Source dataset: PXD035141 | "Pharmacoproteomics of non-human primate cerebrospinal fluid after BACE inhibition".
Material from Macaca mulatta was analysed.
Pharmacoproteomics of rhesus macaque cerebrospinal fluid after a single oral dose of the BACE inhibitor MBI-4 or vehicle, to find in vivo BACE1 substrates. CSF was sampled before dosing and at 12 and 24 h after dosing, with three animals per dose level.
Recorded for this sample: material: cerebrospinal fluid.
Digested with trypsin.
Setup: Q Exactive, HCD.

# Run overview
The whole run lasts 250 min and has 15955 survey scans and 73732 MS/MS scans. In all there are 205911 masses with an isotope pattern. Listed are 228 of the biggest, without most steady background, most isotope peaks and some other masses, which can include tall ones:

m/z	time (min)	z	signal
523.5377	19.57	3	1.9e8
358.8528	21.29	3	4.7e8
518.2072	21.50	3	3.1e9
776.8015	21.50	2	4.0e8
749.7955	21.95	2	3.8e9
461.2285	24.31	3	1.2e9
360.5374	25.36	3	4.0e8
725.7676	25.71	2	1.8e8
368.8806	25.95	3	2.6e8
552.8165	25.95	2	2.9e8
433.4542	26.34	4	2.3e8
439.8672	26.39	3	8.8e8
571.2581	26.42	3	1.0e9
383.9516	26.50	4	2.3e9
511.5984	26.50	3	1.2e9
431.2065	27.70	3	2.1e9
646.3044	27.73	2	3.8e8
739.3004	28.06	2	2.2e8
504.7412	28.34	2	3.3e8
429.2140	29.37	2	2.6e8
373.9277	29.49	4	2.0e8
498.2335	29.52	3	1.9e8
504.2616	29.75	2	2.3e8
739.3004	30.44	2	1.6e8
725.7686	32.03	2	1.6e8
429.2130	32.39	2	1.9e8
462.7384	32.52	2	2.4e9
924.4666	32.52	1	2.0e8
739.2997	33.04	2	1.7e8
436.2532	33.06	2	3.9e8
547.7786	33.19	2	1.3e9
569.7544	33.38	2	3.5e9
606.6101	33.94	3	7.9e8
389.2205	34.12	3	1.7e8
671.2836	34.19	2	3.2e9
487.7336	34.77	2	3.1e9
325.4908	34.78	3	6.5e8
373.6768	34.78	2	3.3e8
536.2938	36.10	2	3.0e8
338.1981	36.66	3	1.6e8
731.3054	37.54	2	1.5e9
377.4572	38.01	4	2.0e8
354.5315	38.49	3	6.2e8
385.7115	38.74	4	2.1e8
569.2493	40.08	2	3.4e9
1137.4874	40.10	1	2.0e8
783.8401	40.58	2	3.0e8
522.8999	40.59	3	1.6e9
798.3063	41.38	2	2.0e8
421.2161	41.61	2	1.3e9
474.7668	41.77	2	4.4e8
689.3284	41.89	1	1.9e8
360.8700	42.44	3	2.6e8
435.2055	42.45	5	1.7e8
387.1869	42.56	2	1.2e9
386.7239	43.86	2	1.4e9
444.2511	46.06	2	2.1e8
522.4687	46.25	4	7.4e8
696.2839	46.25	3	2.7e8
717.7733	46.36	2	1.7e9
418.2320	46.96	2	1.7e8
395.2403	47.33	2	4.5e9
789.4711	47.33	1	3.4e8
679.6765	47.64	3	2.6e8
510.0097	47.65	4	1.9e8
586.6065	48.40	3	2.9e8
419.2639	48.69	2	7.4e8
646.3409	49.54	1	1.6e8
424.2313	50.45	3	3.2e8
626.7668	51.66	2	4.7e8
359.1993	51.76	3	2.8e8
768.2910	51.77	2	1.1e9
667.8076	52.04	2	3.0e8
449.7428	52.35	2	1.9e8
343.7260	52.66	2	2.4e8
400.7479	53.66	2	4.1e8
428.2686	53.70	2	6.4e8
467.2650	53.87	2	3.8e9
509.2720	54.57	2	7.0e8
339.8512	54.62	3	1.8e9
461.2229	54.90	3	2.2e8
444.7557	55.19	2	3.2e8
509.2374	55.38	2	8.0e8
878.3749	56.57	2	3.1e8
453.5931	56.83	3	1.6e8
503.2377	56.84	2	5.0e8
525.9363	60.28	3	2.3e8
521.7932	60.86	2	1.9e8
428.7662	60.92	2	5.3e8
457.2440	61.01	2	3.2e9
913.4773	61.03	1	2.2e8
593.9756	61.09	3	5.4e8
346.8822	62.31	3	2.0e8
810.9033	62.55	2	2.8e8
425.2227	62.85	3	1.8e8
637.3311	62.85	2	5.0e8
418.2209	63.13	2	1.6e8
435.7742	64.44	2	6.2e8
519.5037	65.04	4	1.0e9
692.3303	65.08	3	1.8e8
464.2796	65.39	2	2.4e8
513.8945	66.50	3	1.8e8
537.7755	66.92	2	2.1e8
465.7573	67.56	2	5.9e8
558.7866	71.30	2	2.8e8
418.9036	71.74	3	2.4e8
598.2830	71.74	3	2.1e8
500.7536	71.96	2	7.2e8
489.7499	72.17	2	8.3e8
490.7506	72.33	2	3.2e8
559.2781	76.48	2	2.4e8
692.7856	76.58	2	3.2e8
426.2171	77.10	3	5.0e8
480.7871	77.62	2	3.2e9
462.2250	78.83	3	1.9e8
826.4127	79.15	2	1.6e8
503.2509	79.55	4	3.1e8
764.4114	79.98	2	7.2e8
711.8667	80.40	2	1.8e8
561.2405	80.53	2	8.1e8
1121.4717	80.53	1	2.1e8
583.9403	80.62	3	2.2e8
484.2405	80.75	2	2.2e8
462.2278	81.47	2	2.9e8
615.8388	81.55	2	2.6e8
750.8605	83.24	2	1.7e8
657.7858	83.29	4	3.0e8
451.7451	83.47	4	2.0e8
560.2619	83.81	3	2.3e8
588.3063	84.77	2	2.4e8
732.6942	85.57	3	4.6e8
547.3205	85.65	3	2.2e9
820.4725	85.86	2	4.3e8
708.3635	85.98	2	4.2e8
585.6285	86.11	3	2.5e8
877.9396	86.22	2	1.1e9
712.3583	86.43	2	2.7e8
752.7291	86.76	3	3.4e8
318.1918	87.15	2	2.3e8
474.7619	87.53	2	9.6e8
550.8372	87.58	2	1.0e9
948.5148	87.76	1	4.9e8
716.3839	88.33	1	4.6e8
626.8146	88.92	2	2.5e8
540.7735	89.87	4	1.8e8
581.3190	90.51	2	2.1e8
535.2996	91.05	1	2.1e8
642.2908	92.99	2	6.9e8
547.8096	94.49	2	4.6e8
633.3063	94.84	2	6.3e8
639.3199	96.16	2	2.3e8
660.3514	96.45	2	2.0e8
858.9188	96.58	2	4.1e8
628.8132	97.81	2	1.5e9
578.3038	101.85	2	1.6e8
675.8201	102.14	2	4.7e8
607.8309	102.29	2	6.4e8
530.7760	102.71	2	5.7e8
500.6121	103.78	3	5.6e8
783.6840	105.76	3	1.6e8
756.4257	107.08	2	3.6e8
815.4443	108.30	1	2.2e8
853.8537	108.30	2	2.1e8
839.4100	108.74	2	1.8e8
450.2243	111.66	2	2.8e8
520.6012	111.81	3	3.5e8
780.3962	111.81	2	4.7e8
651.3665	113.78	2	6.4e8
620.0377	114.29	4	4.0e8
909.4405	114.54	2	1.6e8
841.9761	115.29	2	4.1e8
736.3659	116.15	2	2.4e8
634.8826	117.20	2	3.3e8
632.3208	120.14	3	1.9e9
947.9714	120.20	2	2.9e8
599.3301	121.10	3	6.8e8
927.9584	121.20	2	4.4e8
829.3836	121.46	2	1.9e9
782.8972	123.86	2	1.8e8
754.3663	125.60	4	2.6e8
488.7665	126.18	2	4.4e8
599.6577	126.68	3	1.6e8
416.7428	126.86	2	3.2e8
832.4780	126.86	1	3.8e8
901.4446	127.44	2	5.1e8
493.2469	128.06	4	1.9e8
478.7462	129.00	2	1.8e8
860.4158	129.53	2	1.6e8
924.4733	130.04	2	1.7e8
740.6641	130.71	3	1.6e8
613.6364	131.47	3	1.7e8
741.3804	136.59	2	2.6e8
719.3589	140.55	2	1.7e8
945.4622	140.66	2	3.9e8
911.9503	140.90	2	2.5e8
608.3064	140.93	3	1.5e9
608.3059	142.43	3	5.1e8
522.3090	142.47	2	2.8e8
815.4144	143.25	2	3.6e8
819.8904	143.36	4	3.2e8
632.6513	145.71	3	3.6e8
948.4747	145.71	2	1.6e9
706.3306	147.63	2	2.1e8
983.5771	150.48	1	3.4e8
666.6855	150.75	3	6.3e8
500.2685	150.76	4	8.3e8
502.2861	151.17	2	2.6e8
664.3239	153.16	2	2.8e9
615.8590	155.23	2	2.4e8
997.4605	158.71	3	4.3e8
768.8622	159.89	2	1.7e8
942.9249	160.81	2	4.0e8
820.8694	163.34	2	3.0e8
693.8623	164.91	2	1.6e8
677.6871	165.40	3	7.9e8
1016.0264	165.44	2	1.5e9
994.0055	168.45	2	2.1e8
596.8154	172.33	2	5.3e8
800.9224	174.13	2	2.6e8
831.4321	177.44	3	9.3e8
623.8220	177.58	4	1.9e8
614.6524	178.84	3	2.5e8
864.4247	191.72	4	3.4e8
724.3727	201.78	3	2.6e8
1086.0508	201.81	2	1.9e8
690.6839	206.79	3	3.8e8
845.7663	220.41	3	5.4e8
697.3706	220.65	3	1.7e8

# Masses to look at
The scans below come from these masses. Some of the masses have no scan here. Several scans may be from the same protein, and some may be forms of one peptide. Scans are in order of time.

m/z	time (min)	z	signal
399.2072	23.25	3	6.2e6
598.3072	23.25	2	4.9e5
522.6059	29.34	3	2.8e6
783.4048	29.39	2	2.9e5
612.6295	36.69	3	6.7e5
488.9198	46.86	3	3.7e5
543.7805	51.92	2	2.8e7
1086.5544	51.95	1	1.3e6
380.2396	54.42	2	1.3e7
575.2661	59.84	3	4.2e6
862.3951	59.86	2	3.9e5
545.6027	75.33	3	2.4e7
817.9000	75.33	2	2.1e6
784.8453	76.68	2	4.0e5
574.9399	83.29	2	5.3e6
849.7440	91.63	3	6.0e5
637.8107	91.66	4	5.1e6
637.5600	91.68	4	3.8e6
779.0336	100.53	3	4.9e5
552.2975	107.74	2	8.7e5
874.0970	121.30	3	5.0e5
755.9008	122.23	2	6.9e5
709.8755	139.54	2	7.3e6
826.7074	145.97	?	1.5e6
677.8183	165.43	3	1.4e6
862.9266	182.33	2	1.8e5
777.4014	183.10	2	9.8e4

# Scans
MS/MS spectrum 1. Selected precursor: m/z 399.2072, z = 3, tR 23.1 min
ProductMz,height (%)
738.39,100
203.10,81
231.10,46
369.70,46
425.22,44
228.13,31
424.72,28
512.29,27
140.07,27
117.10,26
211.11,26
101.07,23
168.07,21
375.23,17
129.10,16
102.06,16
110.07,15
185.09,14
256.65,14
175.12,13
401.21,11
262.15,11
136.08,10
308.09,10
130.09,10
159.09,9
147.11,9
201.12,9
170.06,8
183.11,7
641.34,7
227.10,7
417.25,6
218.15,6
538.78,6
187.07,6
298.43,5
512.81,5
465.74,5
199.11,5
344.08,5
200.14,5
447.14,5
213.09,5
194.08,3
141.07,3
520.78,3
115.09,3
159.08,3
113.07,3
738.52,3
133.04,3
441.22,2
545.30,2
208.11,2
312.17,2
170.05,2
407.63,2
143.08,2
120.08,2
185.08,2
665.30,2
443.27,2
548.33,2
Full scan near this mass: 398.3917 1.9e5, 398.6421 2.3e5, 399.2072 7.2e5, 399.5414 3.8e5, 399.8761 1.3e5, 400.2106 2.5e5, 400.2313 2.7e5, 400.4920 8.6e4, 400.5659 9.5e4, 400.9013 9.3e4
Peptide call: TEVQPEHLSR (99%)
Assignments: immonium Q (101.07); immonium E (102.06); immonium H (110.07); y1+ (175.12); internal LS-H2O (183.11); internal PE-CO (199.11); internal VQ-CO (200.14); internal LS (201.12); a2+ (203.10); b2-H2O+ (213.09); internal PE (227.10); internal VQ (228.13); b2+ (231.10); y4++ (256.65); y2+ (262.15); y5-H2O++ (312.17); y6++ (369.70); y3+ (375.23); y7-H2O++ (424.72); y7-NH3++ (425.22); y4+ (512.29); y9-H2O++ (538.78); y5+ (641.34); y6+ (738.39)

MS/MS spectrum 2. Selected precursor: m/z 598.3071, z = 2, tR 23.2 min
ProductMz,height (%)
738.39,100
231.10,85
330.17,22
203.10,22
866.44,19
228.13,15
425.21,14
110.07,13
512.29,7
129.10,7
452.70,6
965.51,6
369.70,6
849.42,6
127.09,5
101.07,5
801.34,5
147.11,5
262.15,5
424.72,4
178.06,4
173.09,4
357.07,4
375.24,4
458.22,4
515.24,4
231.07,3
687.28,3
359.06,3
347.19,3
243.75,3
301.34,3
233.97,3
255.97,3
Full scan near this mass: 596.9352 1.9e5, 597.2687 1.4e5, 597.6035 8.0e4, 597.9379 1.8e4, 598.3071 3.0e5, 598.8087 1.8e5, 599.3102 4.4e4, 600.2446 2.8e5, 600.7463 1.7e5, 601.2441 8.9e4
Same neutral mass as scan 1, in a different charge state and at about the same time. Shared peaks include that scan's b2+, y2+, y3+, y4+, y6+ and y6++.
Peptide call: TEVQPEHLSR (99%)
Assignments: immonium Q (101.07); immonium H (110.07); a2+ (203.10); internal VQ (228.13); b2+ (231.10); y2+ (262.15); b3+ (330.17); y6++ (369.70); y3+ (375.24); y7-H2O++ (424.72); y7-NH3++ (425.21); b4+ (458.22); y4+ (512.29); y6+ (738.39); y7-NH3+ (849.42); y7+ (866.44); y8+ (965.51)

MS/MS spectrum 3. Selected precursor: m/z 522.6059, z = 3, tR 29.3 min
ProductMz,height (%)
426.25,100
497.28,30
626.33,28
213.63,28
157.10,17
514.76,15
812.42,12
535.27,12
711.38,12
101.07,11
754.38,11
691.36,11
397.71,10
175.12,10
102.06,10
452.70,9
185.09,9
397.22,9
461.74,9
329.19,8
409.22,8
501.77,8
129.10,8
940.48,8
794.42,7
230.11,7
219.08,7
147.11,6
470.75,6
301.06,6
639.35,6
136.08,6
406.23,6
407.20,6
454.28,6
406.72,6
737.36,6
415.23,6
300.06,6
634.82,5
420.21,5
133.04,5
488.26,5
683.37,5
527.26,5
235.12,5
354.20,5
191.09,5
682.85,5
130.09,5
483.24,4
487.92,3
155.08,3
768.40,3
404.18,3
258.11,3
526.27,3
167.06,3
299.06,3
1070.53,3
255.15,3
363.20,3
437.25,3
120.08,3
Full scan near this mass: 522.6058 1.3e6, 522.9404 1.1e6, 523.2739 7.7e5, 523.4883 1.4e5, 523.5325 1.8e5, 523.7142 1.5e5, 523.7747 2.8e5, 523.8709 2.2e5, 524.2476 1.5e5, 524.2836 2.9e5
Peptide call: SPLRQETQEAPGPR (99%)
Assignments: immonium Q (101.07); immonium E (102.06); internal PG (155.08); a2+ (157.10); y1+ (175.12); b2+ (185.09); y4++ (213.63); internal TQ (230.11); y2-NH3+ (255.15); internal QE (258.11); y3+ (329.19); b7-H2O++ (397.71); b7++ (406.72); y4-NH3+ (409.22); y4+ (426.25); b4-NH3+ (437.25); b4+ (454.28); b8-H2O++ (461.74); b8++ (470.75); y5+ (497.28); b9-H2O++ (526.27); b9++ (535.27); y6+ (626.33); y11++ (634.82); y12-NH3++ (682.85); y12++ (691.36); b6+ (711.38); y7-NH3+ (737.36); y7+ (754.38); b7-H2O+ (794.42); b7+ (812.42); b8+ (940.48)

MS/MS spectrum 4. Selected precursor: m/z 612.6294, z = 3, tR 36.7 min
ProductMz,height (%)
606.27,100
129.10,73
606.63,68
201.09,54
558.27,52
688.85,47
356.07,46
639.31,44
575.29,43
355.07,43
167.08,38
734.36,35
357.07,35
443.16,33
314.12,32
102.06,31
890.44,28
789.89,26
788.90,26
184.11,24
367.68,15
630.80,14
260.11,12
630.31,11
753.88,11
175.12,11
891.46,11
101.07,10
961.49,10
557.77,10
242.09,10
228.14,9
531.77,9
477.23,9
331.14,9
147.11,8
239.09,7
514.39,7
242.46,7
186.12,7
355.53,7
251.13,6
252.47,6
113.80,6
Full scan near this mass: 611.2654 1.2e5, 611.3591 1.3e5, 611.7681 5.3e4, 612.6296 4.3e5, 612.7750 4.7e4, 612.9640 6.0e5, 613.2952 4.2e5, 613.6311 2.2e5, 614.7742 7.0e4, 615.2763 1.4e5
Peptide call: QMAEVQSTAGVKPSC[Carbamidomethyl]SR (99%)
Assignments: a1+ (101.07); immonium E (102.06); y1+ (175.12); internal AE (201.09); internal VQ (228.14); b2-H2O+ (242.09); b2+ (260.11); b3-NH3+ (314.12); b3+ (331.14); y6++ (367.68); b4-NH3+ (443.16); y10++ (531.77); y11++ (575.29); y5+ (606.27); prec-H2O+++ (606.63); y12-H2O++ (630.31); y12-NH3++ (630.80); y12++ (639.31); y13++ (688.85); y6+ (734.36); y15++ (788.90); y8+ (890.44); y9+ (961.49)

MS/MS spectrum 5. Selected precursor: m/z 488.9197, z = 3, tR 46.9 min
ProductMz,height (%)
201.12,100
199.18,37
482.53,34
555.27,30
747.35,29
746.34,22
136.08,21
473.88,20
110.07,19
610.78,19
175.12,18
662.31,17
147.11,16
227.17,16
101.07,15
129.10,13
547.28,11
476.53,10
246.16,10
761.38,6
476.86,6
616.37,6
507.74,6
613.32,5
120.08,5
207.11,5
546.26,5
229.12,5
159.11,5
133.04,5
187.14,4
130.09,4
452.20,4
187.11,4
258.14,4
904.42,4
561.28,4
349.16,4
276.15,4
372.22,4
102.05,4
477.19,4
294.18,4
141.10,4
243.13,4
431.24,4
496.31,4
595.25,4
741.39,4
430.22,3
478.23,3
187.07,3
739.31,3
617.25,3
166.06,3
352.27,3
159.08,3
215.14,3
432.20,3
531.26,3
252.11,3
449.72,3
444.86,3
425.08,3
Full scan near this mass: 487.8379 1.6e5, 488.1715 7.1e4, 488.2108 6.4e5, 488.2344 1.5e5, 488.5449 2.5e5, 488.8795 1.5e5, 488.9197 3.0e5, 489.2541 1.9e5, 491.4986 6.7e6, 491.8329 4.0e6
Peptide call: ILEPGGHVDAETAR (99%)
Assignments: immonium E (102.05); immonium H (110.07); y1+ (175.12); a2+ (199.18); b2+ (227.17); y2+ (246.16); internal GGH (252.11); internal PGGH (349.16); y8++ (449.72); y9++ (478.23); y11-H2O++ (546.26); y5+ (547.28); y11++ (555.27); y12-H2O++ (610.78); y6+ (662.31); y7+ (761.38)

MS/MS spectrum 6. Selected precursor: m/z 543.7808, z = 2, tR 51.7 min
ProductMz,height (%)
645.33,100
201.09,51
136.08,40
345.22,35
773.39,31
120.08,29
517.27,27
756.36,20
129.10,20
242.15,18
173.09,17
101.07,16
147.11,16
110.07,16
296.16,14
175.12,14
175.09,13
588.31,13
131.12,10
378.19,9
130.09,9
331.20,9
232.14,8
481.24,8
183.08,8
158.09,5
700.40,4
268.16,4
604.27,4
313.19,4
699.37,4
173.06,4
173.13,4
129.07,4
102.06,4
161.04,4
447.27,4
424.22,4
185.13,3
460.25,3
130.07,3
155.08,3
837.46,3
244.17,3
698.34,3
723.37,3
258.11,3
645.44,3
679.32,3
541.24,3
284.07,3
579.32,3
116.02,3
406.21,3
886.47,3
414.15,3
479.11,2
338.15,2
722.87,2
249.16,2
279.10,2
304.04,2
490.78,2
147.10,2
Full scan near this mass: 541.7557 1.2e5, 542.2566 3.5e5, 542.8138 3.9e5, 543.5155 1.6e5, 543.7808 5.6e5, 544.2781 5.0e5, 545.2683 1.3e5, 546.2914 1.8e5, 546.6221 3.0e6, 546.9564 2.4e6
Peptide call: EALQGAGDLGR (99%)
Assignments: immonium Q (101.07); a1+ (102.06); internal GA (129.07); y1-NH3+ (158.09); internal GD (173.06); a2+ (173.09); y1+ (175.12); b2-H2O+ (183.08); internal AL (185.13); b2+ (201.09); y2+ (232.14); internal LQ (242.15); b3-H2O+ (296.16); internal ALQ (313.19); y3+ (345.22); y8-H2O++ (378.19); b4-H2O+ (424.22); y4+ (460.25); b5-H2O+ (481.24); y5+ (517.27); y6+ (588.31); y7+ (645.33); y8-NH3+ (756.36); y8+ (773.39); y9+ (886.47)

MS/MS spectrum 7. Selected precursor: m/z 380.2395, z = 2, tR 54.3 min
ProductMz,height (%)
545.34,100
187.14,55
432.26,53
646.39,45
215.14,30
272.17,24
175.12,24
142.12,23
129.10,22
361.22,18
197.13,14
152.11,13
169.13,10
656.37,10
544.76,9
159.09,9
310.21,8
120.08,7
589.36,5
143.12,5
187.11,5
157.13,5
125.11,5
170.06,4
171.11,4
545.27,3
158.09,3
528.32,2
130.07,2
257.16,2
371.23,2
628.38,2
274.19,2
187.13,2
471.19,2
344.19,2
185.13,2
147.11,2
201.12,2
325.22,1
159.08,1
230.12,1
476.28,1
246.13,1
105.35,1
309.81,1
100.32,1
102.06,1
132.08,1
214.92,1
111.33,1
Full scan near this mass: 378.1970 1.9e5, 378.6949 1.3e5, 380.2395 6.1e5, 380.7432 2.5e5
Peptide call: LTLASVR (99%)
Assignments: internal LA-CO (157.13); y1-NH3+ (158.09); internal AS (159.08); y1+ (175.12); internal LA (185.13); internal SV (187.11); a2+ (187.14); b2-H2O+ (197.13); b2+ (215.14); y2-NH3+ (257.16); y2+ (274.19); b3-H2O+ (310.21); y3-NH3+ (344.19); y3+ (361.22); prec-H2O++ (371.23); y4+ (432.26); y5-NH3+ (528.32); y5+ (545.34); y6-H2O+ (628.38); y6+ (646.39)

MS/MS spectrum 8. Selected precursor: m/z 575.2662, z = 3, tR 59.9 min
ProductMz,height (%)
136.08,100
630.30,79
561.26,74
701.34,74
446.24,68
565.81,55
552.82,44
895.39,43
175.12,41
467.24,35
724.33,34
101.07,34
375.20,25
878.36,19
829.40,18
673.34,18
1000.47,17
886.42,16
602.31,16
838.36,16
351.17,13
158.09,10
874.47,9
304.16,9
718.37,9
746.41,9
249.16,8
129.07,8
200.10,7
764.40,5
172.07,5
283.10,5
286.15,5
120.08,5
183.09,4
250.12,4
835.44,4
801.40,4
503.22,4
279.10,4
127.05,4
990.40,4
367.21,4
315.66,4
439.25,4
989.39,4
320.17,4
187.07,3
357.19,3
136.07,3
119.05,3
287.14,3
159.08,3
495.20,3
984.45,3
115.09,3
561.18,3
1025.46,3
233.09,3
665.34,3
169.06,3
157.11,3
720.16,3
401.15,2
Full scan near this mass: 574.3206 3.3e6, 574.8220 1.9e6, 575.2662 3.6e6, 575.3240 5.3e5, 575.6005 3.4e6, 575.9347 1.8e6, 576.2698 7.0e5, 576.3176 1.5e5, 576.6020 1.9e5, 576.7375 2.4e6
Peptide call: RYFYAQGNYDAAER (99%)
Assignments: immonium Q (101.07); immonium F (120.08); immonium Y (136.08); y1-H2O+ (157.11); y1-NH3+ (158.09); internal DA-CO (159.08); internal GN (172.07); y1+ (175.12); internal DA (187.07); internal AQ (200.10); internal YD (279.10); y2-H2O+ (286.15); y2-NH3+ (287.14); y2+ (304.16); b4++ (315.66); b2+ (320.17); b5++ (351.17); y3-H2O+ (357.19); y3+ (375.20); a3+ (439.25); y4+ (446.24); b3+ (467.24); y9-H2O++ (503.22); y5+ (561.26); a4+ (602.31); b4+ (630.30); a5+ (673.34); b5+ (701.34); y6+ (724.33); a6+ (801.40); b6+ (829.40); y7+ (838.36); y8-NH3+ (878.36); b7+ (886.42); y8+ (895.39); b8+ (1000.47)

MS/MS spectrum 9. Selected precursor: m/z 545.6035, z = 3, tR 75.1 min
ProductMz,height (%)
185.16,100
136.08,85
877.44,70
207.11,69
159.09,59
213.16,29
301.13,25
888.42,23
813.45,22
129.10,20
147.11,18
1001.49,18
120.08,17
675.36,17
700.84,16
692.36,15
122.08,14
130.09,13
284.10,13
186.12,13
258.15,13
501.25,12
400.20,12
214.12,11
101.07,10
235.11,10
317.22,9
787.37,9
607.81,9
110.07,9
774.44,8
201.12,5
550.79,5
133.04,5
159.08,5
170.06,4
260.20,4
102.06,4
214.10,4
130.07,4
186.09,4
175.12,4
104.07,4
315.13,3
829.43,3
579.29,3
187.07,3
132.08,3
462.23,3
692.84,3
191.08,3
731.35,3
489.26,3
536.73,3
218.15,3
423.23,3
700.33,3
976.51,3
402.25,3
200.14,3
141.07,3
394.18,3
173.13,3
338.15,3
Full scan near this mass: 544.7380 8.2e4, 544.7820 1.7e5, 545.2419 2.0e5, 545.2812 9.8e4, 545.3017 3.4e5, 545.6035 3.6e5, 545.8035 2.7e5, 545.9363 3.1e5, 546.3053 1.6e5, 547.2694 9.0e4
Peptide call: AYWNVLTSSHQNSK (99%)
Assignments: immonium Q (101.07); immonium H (110.07); y1-H2O+ (129.10); y1-NH3+ (130.09); immonium Y (136.08); y1+ (147.11); immonium W (159.09); internal VL-CO (185.16); internal NV-CO (186.12); a2+ (207.11); internal VL (213.16); internal NV (214.12); b2+ (235.11); internal WN (301.13); y7++ (394.18); internal WNV (400.20); y9++ (501.25); y10++ (550.79); y11++ (607.81); y6+ (700.33); y12++ (700.84); y7+ (787.37); y8+ (888.42); y9+ (1001.49)

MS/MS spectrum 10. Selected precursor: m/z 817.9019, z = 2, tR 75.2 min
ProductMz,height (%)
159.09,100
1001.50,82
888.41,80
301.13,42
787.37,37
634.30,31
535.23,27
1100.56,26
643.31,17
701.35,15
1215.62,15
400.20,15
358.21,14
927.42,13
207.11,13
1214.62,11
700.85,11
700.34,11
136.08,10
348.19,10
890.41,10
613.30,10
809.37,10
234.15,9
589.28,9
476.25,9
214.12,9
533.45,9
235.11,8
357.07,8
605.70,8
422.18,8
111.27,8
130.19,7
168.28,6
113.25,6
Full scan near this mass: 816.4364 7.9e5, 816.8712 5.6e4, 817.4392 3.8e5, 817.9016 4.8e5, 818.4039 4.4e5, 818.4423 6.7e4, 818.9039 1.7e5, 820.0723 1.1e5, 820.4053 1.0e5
The same neutral mass as scan 9, at another charge and at about the same time. Recurring here: that scan's b2+, y6+, y7+, y8+, y9+ and y12++.
Peptide call: AYWNVLTSSHQNSK (99%)
Assignments: immonium Y (136.08); immonium W (159.09); a2+ (207.11); internal NV (214.12); y2+ (234.15); b2+ (235.11); internal WN (301.13); y3+ (348.19); internal WNV (400.20); y4+ (476.25); b4+ (535.23); y5+ (613.30); b5+ (634.30); y6+ (700.34); y12++ (700.85); y12++ isotope (701.35); y7+ (787.37); prec-NH3++ (809.37); y8+ (888.41); y9+ (1001.50); y10+ (1100.56); y11+ (1214.62); y11+ isotope (1215.62)

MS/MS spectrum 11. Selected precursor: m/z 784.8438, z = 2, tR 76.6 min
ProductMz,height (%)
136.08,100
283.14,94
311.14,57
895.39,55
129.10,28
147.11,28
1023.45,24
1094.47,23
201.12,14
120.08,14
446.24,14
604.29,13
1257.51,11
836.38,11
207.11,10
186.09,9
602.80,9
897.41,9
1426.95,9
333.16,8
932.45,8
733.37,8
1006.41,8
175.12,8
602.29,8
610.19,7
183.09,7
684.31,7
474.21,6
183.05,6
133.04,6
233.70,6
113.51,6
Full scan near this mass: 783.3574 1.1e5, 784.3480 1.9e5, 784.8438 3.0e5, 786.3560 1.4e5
Peptide call: YFYAQGNYDAAER selected as M+1 (99%)
Assignments: immonium F (120.08); immonium Y (136.08); y1+ (175.12); internal QG (186.09); a2+ (283.14); b2+ (311.14); y4+ (446.24); b3+ (474.21); y8+ (895.39); y9-NH3+ (1006.41); y9+ (1023.45)

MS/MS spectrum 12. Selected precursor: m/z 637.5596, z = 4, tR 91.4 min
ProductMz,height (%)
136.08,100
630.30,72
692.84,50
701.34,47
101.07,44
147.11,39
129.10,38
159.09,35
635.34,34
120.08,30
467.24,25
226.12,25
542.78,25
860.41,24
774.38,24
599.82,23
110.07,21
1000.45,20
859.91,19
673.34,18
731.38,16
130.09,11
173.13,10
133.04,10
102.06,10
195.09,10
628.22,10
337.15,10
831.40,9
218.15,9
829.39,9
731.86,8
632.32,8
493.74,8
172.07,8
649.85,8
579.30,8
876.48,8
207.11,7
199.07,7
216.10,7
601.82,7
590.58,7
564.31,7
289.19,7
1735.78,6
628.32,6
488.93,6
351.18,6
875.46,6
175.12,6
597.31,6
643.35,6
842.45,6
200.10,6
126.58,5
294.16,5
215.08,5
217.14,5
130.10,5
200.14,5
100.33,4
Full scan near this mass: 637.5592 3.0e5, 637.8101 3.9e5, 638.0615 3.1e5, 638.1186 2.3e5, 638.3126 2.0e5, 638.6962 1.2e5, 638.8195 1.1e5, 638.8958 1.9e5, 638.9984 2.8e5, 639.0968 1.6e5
Against scan 8, this peptide measures about 823.43 Da heavier. Shared peaks include scan 8's b3+, b4+, b5+, b5++, b6+ and b8+.
Peptide call: RYFYAQGNYDAAERGPGGVWAAK (99%)
Assignments: immonium Q (101.07); immonium E (102.06); immonium F (120.08); y1-H2O+ (129.10); y1-NH3+ (130.09); immonium Y (136.08); y1+ (147.11); immonium W (159.09); internal GN (172.07); internal AQ (200.10); y2-H2O+ (200.14); y2+ (218.15); y3+ (289.19); b5++ (351.18); b3+ (467.24); y11++ (564.31); y12++ (599.82); b4+ (630.30); y13++ (635.34); a5+ (673.34); y14++ (692.84); b5+ (701.34); y15++ (774.38); b6+ (829.39); y16++ (831.40); y9+ (842.45); y17++ (859.91); y17++ isotope (860.41); b8+ (1000.45)

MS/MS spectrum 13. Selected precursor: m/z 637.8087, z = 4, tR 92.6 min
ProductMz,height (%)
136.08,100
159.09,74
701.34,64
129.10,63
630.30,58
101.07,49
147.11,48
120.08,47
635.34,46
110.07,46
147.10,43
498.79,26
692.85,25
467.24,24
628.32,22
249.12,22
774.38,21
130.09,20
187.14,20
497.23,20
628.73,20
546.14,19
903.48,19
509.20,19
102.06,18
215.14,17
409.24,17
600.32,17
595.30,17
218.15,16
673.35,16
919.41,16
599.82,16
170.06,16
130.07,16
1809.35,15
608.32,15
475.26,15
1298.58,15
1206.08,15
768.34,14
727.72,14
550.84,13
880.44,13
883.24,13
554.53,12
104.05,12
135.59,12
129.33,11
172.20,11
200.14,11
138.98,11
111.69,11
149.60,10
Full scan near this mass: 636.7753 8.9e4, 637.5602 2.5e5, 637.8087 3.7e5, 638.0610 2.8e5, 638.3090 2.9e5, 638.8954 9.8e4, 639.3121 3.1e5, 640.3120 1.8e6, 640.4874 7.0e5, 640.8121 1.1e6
Peptide call: RYFYAQGNYDAAERGPGGVWAAK selected as M+1 (80%); RYFYAQGN[Deamidated]YDAAERGPGGVWAAK (5%)
Assignments (first sequence): immonium Q (101.07); immonium E (102.06); immonium F (120.08); y1-H2O+ (129.10); y1-NH3+ (130.09); immonium Y (136.08); y1+ (147.11); immonium W (159.09); y2+ (218.15); b3+ (467.24); y4+ (475.26); y12++ (599.82); y12++ isotope (600.32); b4+ (630.30); y13++ (635.34); y14++ (692.85); b5+ (701.34); y15++ (774.38)

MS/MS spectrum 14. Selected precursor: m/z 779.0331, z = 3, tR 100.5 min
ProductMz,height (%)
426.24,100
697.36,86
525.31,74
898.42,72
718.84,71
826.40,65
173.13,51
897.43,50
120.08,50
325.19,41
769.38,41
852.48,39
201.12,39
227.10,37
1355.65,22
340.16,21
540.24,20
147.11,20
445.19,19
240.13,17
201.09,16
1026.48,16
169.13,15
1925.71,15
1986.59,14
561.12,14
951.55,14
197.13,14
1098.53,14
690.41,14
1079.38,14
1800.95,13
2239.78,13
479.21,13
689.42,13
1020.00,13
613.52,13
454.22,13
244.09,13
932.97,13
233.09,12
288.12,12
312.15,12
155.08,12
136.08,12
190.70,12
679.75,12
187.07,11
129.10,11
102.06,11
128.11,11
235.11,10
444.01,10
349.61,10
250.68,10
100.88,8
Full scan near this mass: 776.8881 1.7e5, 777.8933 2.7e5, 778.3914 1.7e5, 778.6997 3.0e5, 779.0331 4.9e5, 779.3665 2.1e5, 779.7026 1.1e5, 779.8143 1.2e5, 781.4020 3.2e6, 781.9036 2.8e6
Peptide call: ESLDPVQEPGGQAEAEGDVPGPR selected as M+1 (90%)
Assignments: a1+ (102.06); internal PG (155.08); internal PV-CO (169.13); internal SL-CO (173.13); internal EG (187.07); internal PV (197.13); internal AE (201.09); internal SL (201.12); internal EP (227.10); b3-H2O+ (312.15); internal PVQ (325.19); internal PGGQ (340.16); y4+ (426.24); b4+ (445.19); y5+ (525.31); internal PGGQAE (540.24); y7+ (697.36); y15++ (718.84); b7+ (769.38); y8+ (826.40); y9+ (897.43); b8+ (898.42); y10+ (1026.48)

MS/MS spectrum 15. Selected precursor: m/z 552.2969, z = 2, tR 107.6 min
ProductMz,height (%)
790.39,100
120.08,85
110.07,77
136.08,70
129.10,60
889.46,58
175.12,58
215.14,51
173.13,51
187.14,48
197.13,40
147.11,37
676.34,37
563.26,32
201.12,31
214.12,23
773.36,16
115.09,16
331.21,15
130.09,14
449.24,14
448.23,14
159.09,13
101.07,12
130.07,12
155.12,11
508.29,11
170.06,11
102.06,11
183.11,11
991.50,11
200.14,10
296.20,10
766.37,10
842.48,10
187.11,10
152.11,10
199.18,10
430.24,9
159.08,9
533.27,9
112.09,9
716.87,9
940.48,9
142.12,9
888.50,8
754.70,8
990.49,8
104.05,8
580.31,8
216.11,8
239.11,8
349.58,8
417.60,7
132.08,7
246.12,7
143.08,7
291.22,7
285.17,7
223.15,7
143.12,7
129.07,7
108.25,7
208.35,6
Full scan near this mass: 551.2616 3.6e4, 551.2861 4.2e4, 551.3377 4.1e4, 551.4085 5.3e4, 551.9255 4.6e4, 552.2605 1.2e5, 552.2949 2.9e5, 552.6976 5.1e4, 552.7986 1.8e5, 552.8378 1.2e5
Peptide call: LTVNLDC[Carbamidomethyl]LR (50%); LTVNLDC[Carbamidomethyl]IR (50%)
Assignments (first sequence): immonium R-NH3 (112.09); y1+ (175.12); a2+ (187.14); b2-H2O+ (197.13); b2+ (215.14); b3-H2O+ (296.20); y3+ (448.23); y4+ (563.26); y5+ (676.34); y6-NH3+ (773.36); y6+ (790.39); y7+ (889.46)

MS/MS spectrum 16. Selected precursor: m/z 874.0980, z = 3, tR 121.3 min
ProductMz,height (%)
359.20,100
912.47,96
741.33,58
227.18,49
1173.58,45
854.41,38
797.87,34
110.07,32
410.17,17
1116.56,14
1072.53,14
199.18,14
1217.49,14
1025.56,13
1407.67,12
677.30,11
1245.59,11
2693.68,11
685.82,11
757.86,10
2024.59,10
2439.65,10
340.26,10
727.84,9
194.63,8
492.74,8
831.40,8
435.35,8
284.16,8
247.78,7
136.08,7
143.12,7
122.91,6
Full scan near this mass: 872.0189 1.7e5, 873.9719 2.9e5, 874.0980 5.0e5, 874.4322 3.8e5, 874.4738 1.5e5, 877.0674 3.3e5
Peptide call: DGVTRPDSEMQHQLLPNPFQPGR selected as M+1 (60%)
Assignments: immonium H (110.07); b12++ (677.30); b13++ (741.33); b14++ (797.87); b15++ (854.41); y8+ (912.47); y9+ (1025.56)

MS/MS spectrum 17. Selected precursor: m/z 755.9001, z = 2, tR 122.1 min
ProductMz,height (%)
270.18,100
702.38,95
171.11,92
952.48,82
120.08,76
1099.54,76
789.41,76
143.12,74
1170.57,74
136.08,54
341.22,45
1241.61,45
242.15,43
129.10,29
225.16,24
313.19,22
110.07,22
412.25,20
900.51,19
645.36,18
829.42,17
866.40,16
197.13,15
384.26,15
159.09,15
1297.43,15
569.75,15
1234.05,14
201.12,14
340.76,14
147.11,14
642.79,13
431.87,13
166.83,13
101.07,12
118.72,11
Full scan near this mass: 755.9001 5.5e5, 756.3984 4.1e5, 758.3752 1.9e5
Peptide call: GIVAAFYSGPSLSNK (99%)
Assignments: immonium F (120.08); y1-H2O+ (129.10); immonium Y (136.08); a2+ (143.12); y1+ (147.11); b2+ (171.11); internal SL (201.12); internal VAA (242.15); b3+ (270.18); b4+ (341.22); a5+ (384.26); b5+ (412.25); y6+ (645.36); y7+ (702.38); y8+ (789.41); y9+ (952.48); y10+ (1099.54); y11+ (1170.57); y12+ (1241.61)

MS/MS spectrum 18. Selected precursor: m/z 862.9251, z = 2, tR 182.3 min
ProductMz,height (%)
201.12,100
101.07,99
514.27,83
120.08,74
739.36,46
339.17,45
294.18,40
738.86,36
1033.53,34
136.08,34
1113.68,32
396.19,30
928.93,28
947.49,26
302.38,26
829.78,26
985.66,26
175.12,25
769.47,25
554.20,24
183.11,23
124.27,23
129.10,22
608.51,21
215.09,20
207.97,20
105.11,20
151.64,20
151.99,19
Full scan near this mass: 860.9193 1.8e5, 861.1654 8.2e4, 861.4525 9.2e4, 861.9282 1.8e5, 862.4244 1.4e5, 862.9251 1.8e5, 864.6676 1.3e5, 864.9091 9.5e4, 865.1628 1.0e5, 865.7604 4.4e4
Peptide call: no peptide assigned

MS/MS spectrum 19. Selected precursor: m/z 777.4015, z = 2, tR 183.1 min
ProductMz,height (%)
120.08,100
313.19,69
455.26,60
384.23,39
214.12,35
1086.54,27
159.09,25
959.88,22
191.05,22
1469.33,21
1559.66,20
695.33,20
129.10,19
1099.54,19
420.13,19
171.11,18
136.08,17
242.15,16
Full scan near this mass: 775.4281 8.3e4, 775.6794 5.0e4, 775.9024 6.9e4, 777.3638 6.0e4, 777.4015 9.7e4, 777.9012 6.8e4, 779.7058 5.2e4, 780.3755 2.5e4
Peptide call: [Carbamyl]-GIVAAFYSGPSLSNK (40%)
Assignments: immonium F (120.08); y1-H2O+ (129.10); immonium Y (136.08); internal VA (171.11); b2+ (214.12); b3+ (313.19); b4+ (384.23); b5+ (455.26); y10+ (1099.54)

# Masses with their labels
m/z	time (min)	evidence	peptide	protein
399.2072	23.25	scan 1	TEVQPEHLSR	CGREF1
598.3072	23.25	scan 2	TEVQPEHLSR	CGREF1
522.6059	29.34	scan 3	SPLRQETQEAPGPR	CGREF1
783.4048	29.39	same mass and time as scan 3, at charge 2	SPLRQETQEAPGPR	CGREF1
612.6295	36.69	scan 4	QMAEVQSTAGVKPSC[Carbamidomethyl]SR	NRXN1
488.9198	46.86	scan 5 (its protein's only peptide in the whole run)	ILEPGGHVDAETAR	Contactin-associated protein-like 4 (A0A5F8ARJ0) (rests on one peptide)
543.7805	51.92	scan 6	EALQGAGDLGR	SAA4
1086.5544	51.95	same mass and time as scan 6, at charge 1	EALQGAGDLGR	SAA4
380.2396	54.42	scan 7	LTLASVR	NRXN1
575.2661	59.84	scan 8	RYFYAQGNYDAAER	SAA4
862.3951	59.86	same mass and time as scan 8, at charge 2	RYFYAQGNYDAAER	SAA4
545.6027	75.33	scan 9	AYWNVLTSSHQNSK	SAA4
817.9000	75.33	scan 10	AYWNVLTSSHQNSK	SAA4
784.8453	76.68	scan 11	YFYAQGNYDAAER selected as M+1	SAA4
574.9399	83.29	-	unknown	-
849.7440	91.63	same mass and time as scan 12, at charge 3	RYFYAQGNYDAAERGPGGVWAAK	SAA4
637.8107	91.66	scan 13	RYFYAQGNYDAAERGPGGVWAAK selected as M+1 (uncertain)	SAA4
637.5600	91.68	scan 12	RYFYAQGNYDAAERGPGGVWAAK	SAA4
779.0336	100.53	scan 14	ESLDPVQEPGGQAEAEGDVPGPR selected as M+1	CGREF1
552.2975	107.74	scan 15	LTVNLDC[Carbamidomethyl]LR (I or L uncertain)	NRXN1
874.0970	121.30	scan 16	DGVTRPDSEMQHQLLPNPFQPGR selected as M+1 (uncertain)	CGREF1, if the peptide is right
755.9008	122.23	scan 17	GIVAAFYSGPSLSNK	Phosphatidylinositol-glycan-specific phospholipase D (G8F1B1)
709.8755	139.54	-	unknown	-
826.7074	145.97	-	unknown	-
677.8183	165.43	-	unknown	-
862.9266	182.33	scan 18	unknown	-
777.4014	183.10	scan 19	[Carbamyl]-GIVAAFYSGPSLSNK (only a guess)	Phosphatidylinositol-glycan-specific phospholipase D (G8F1B1), if the peptide is right

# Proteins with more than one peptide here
- Scans 1, 2, 3 and 14: 3 peptides of Cell growth regulator with EF hand domain protein 1 (CGREF1, F7GPR1). These scans cover residues 176-185, 290-303 and 315-337 of its 382 residues. Scan 16 may belong here too.
- Scans 4, 7 and 15: 3 peptides of Neurexin-1 (NRXN1, A0A1D5QFK9). These scans cover residues 169-175, 698-714 and 818-826 of its 1547 residues.
- Scans 6, 8, 9, 10, 11, 12 and 13: 5 peptides of Serum amyloid A protein (SAA4, F6V9Q5). These scans cover residues 27-74 of its 130 residues.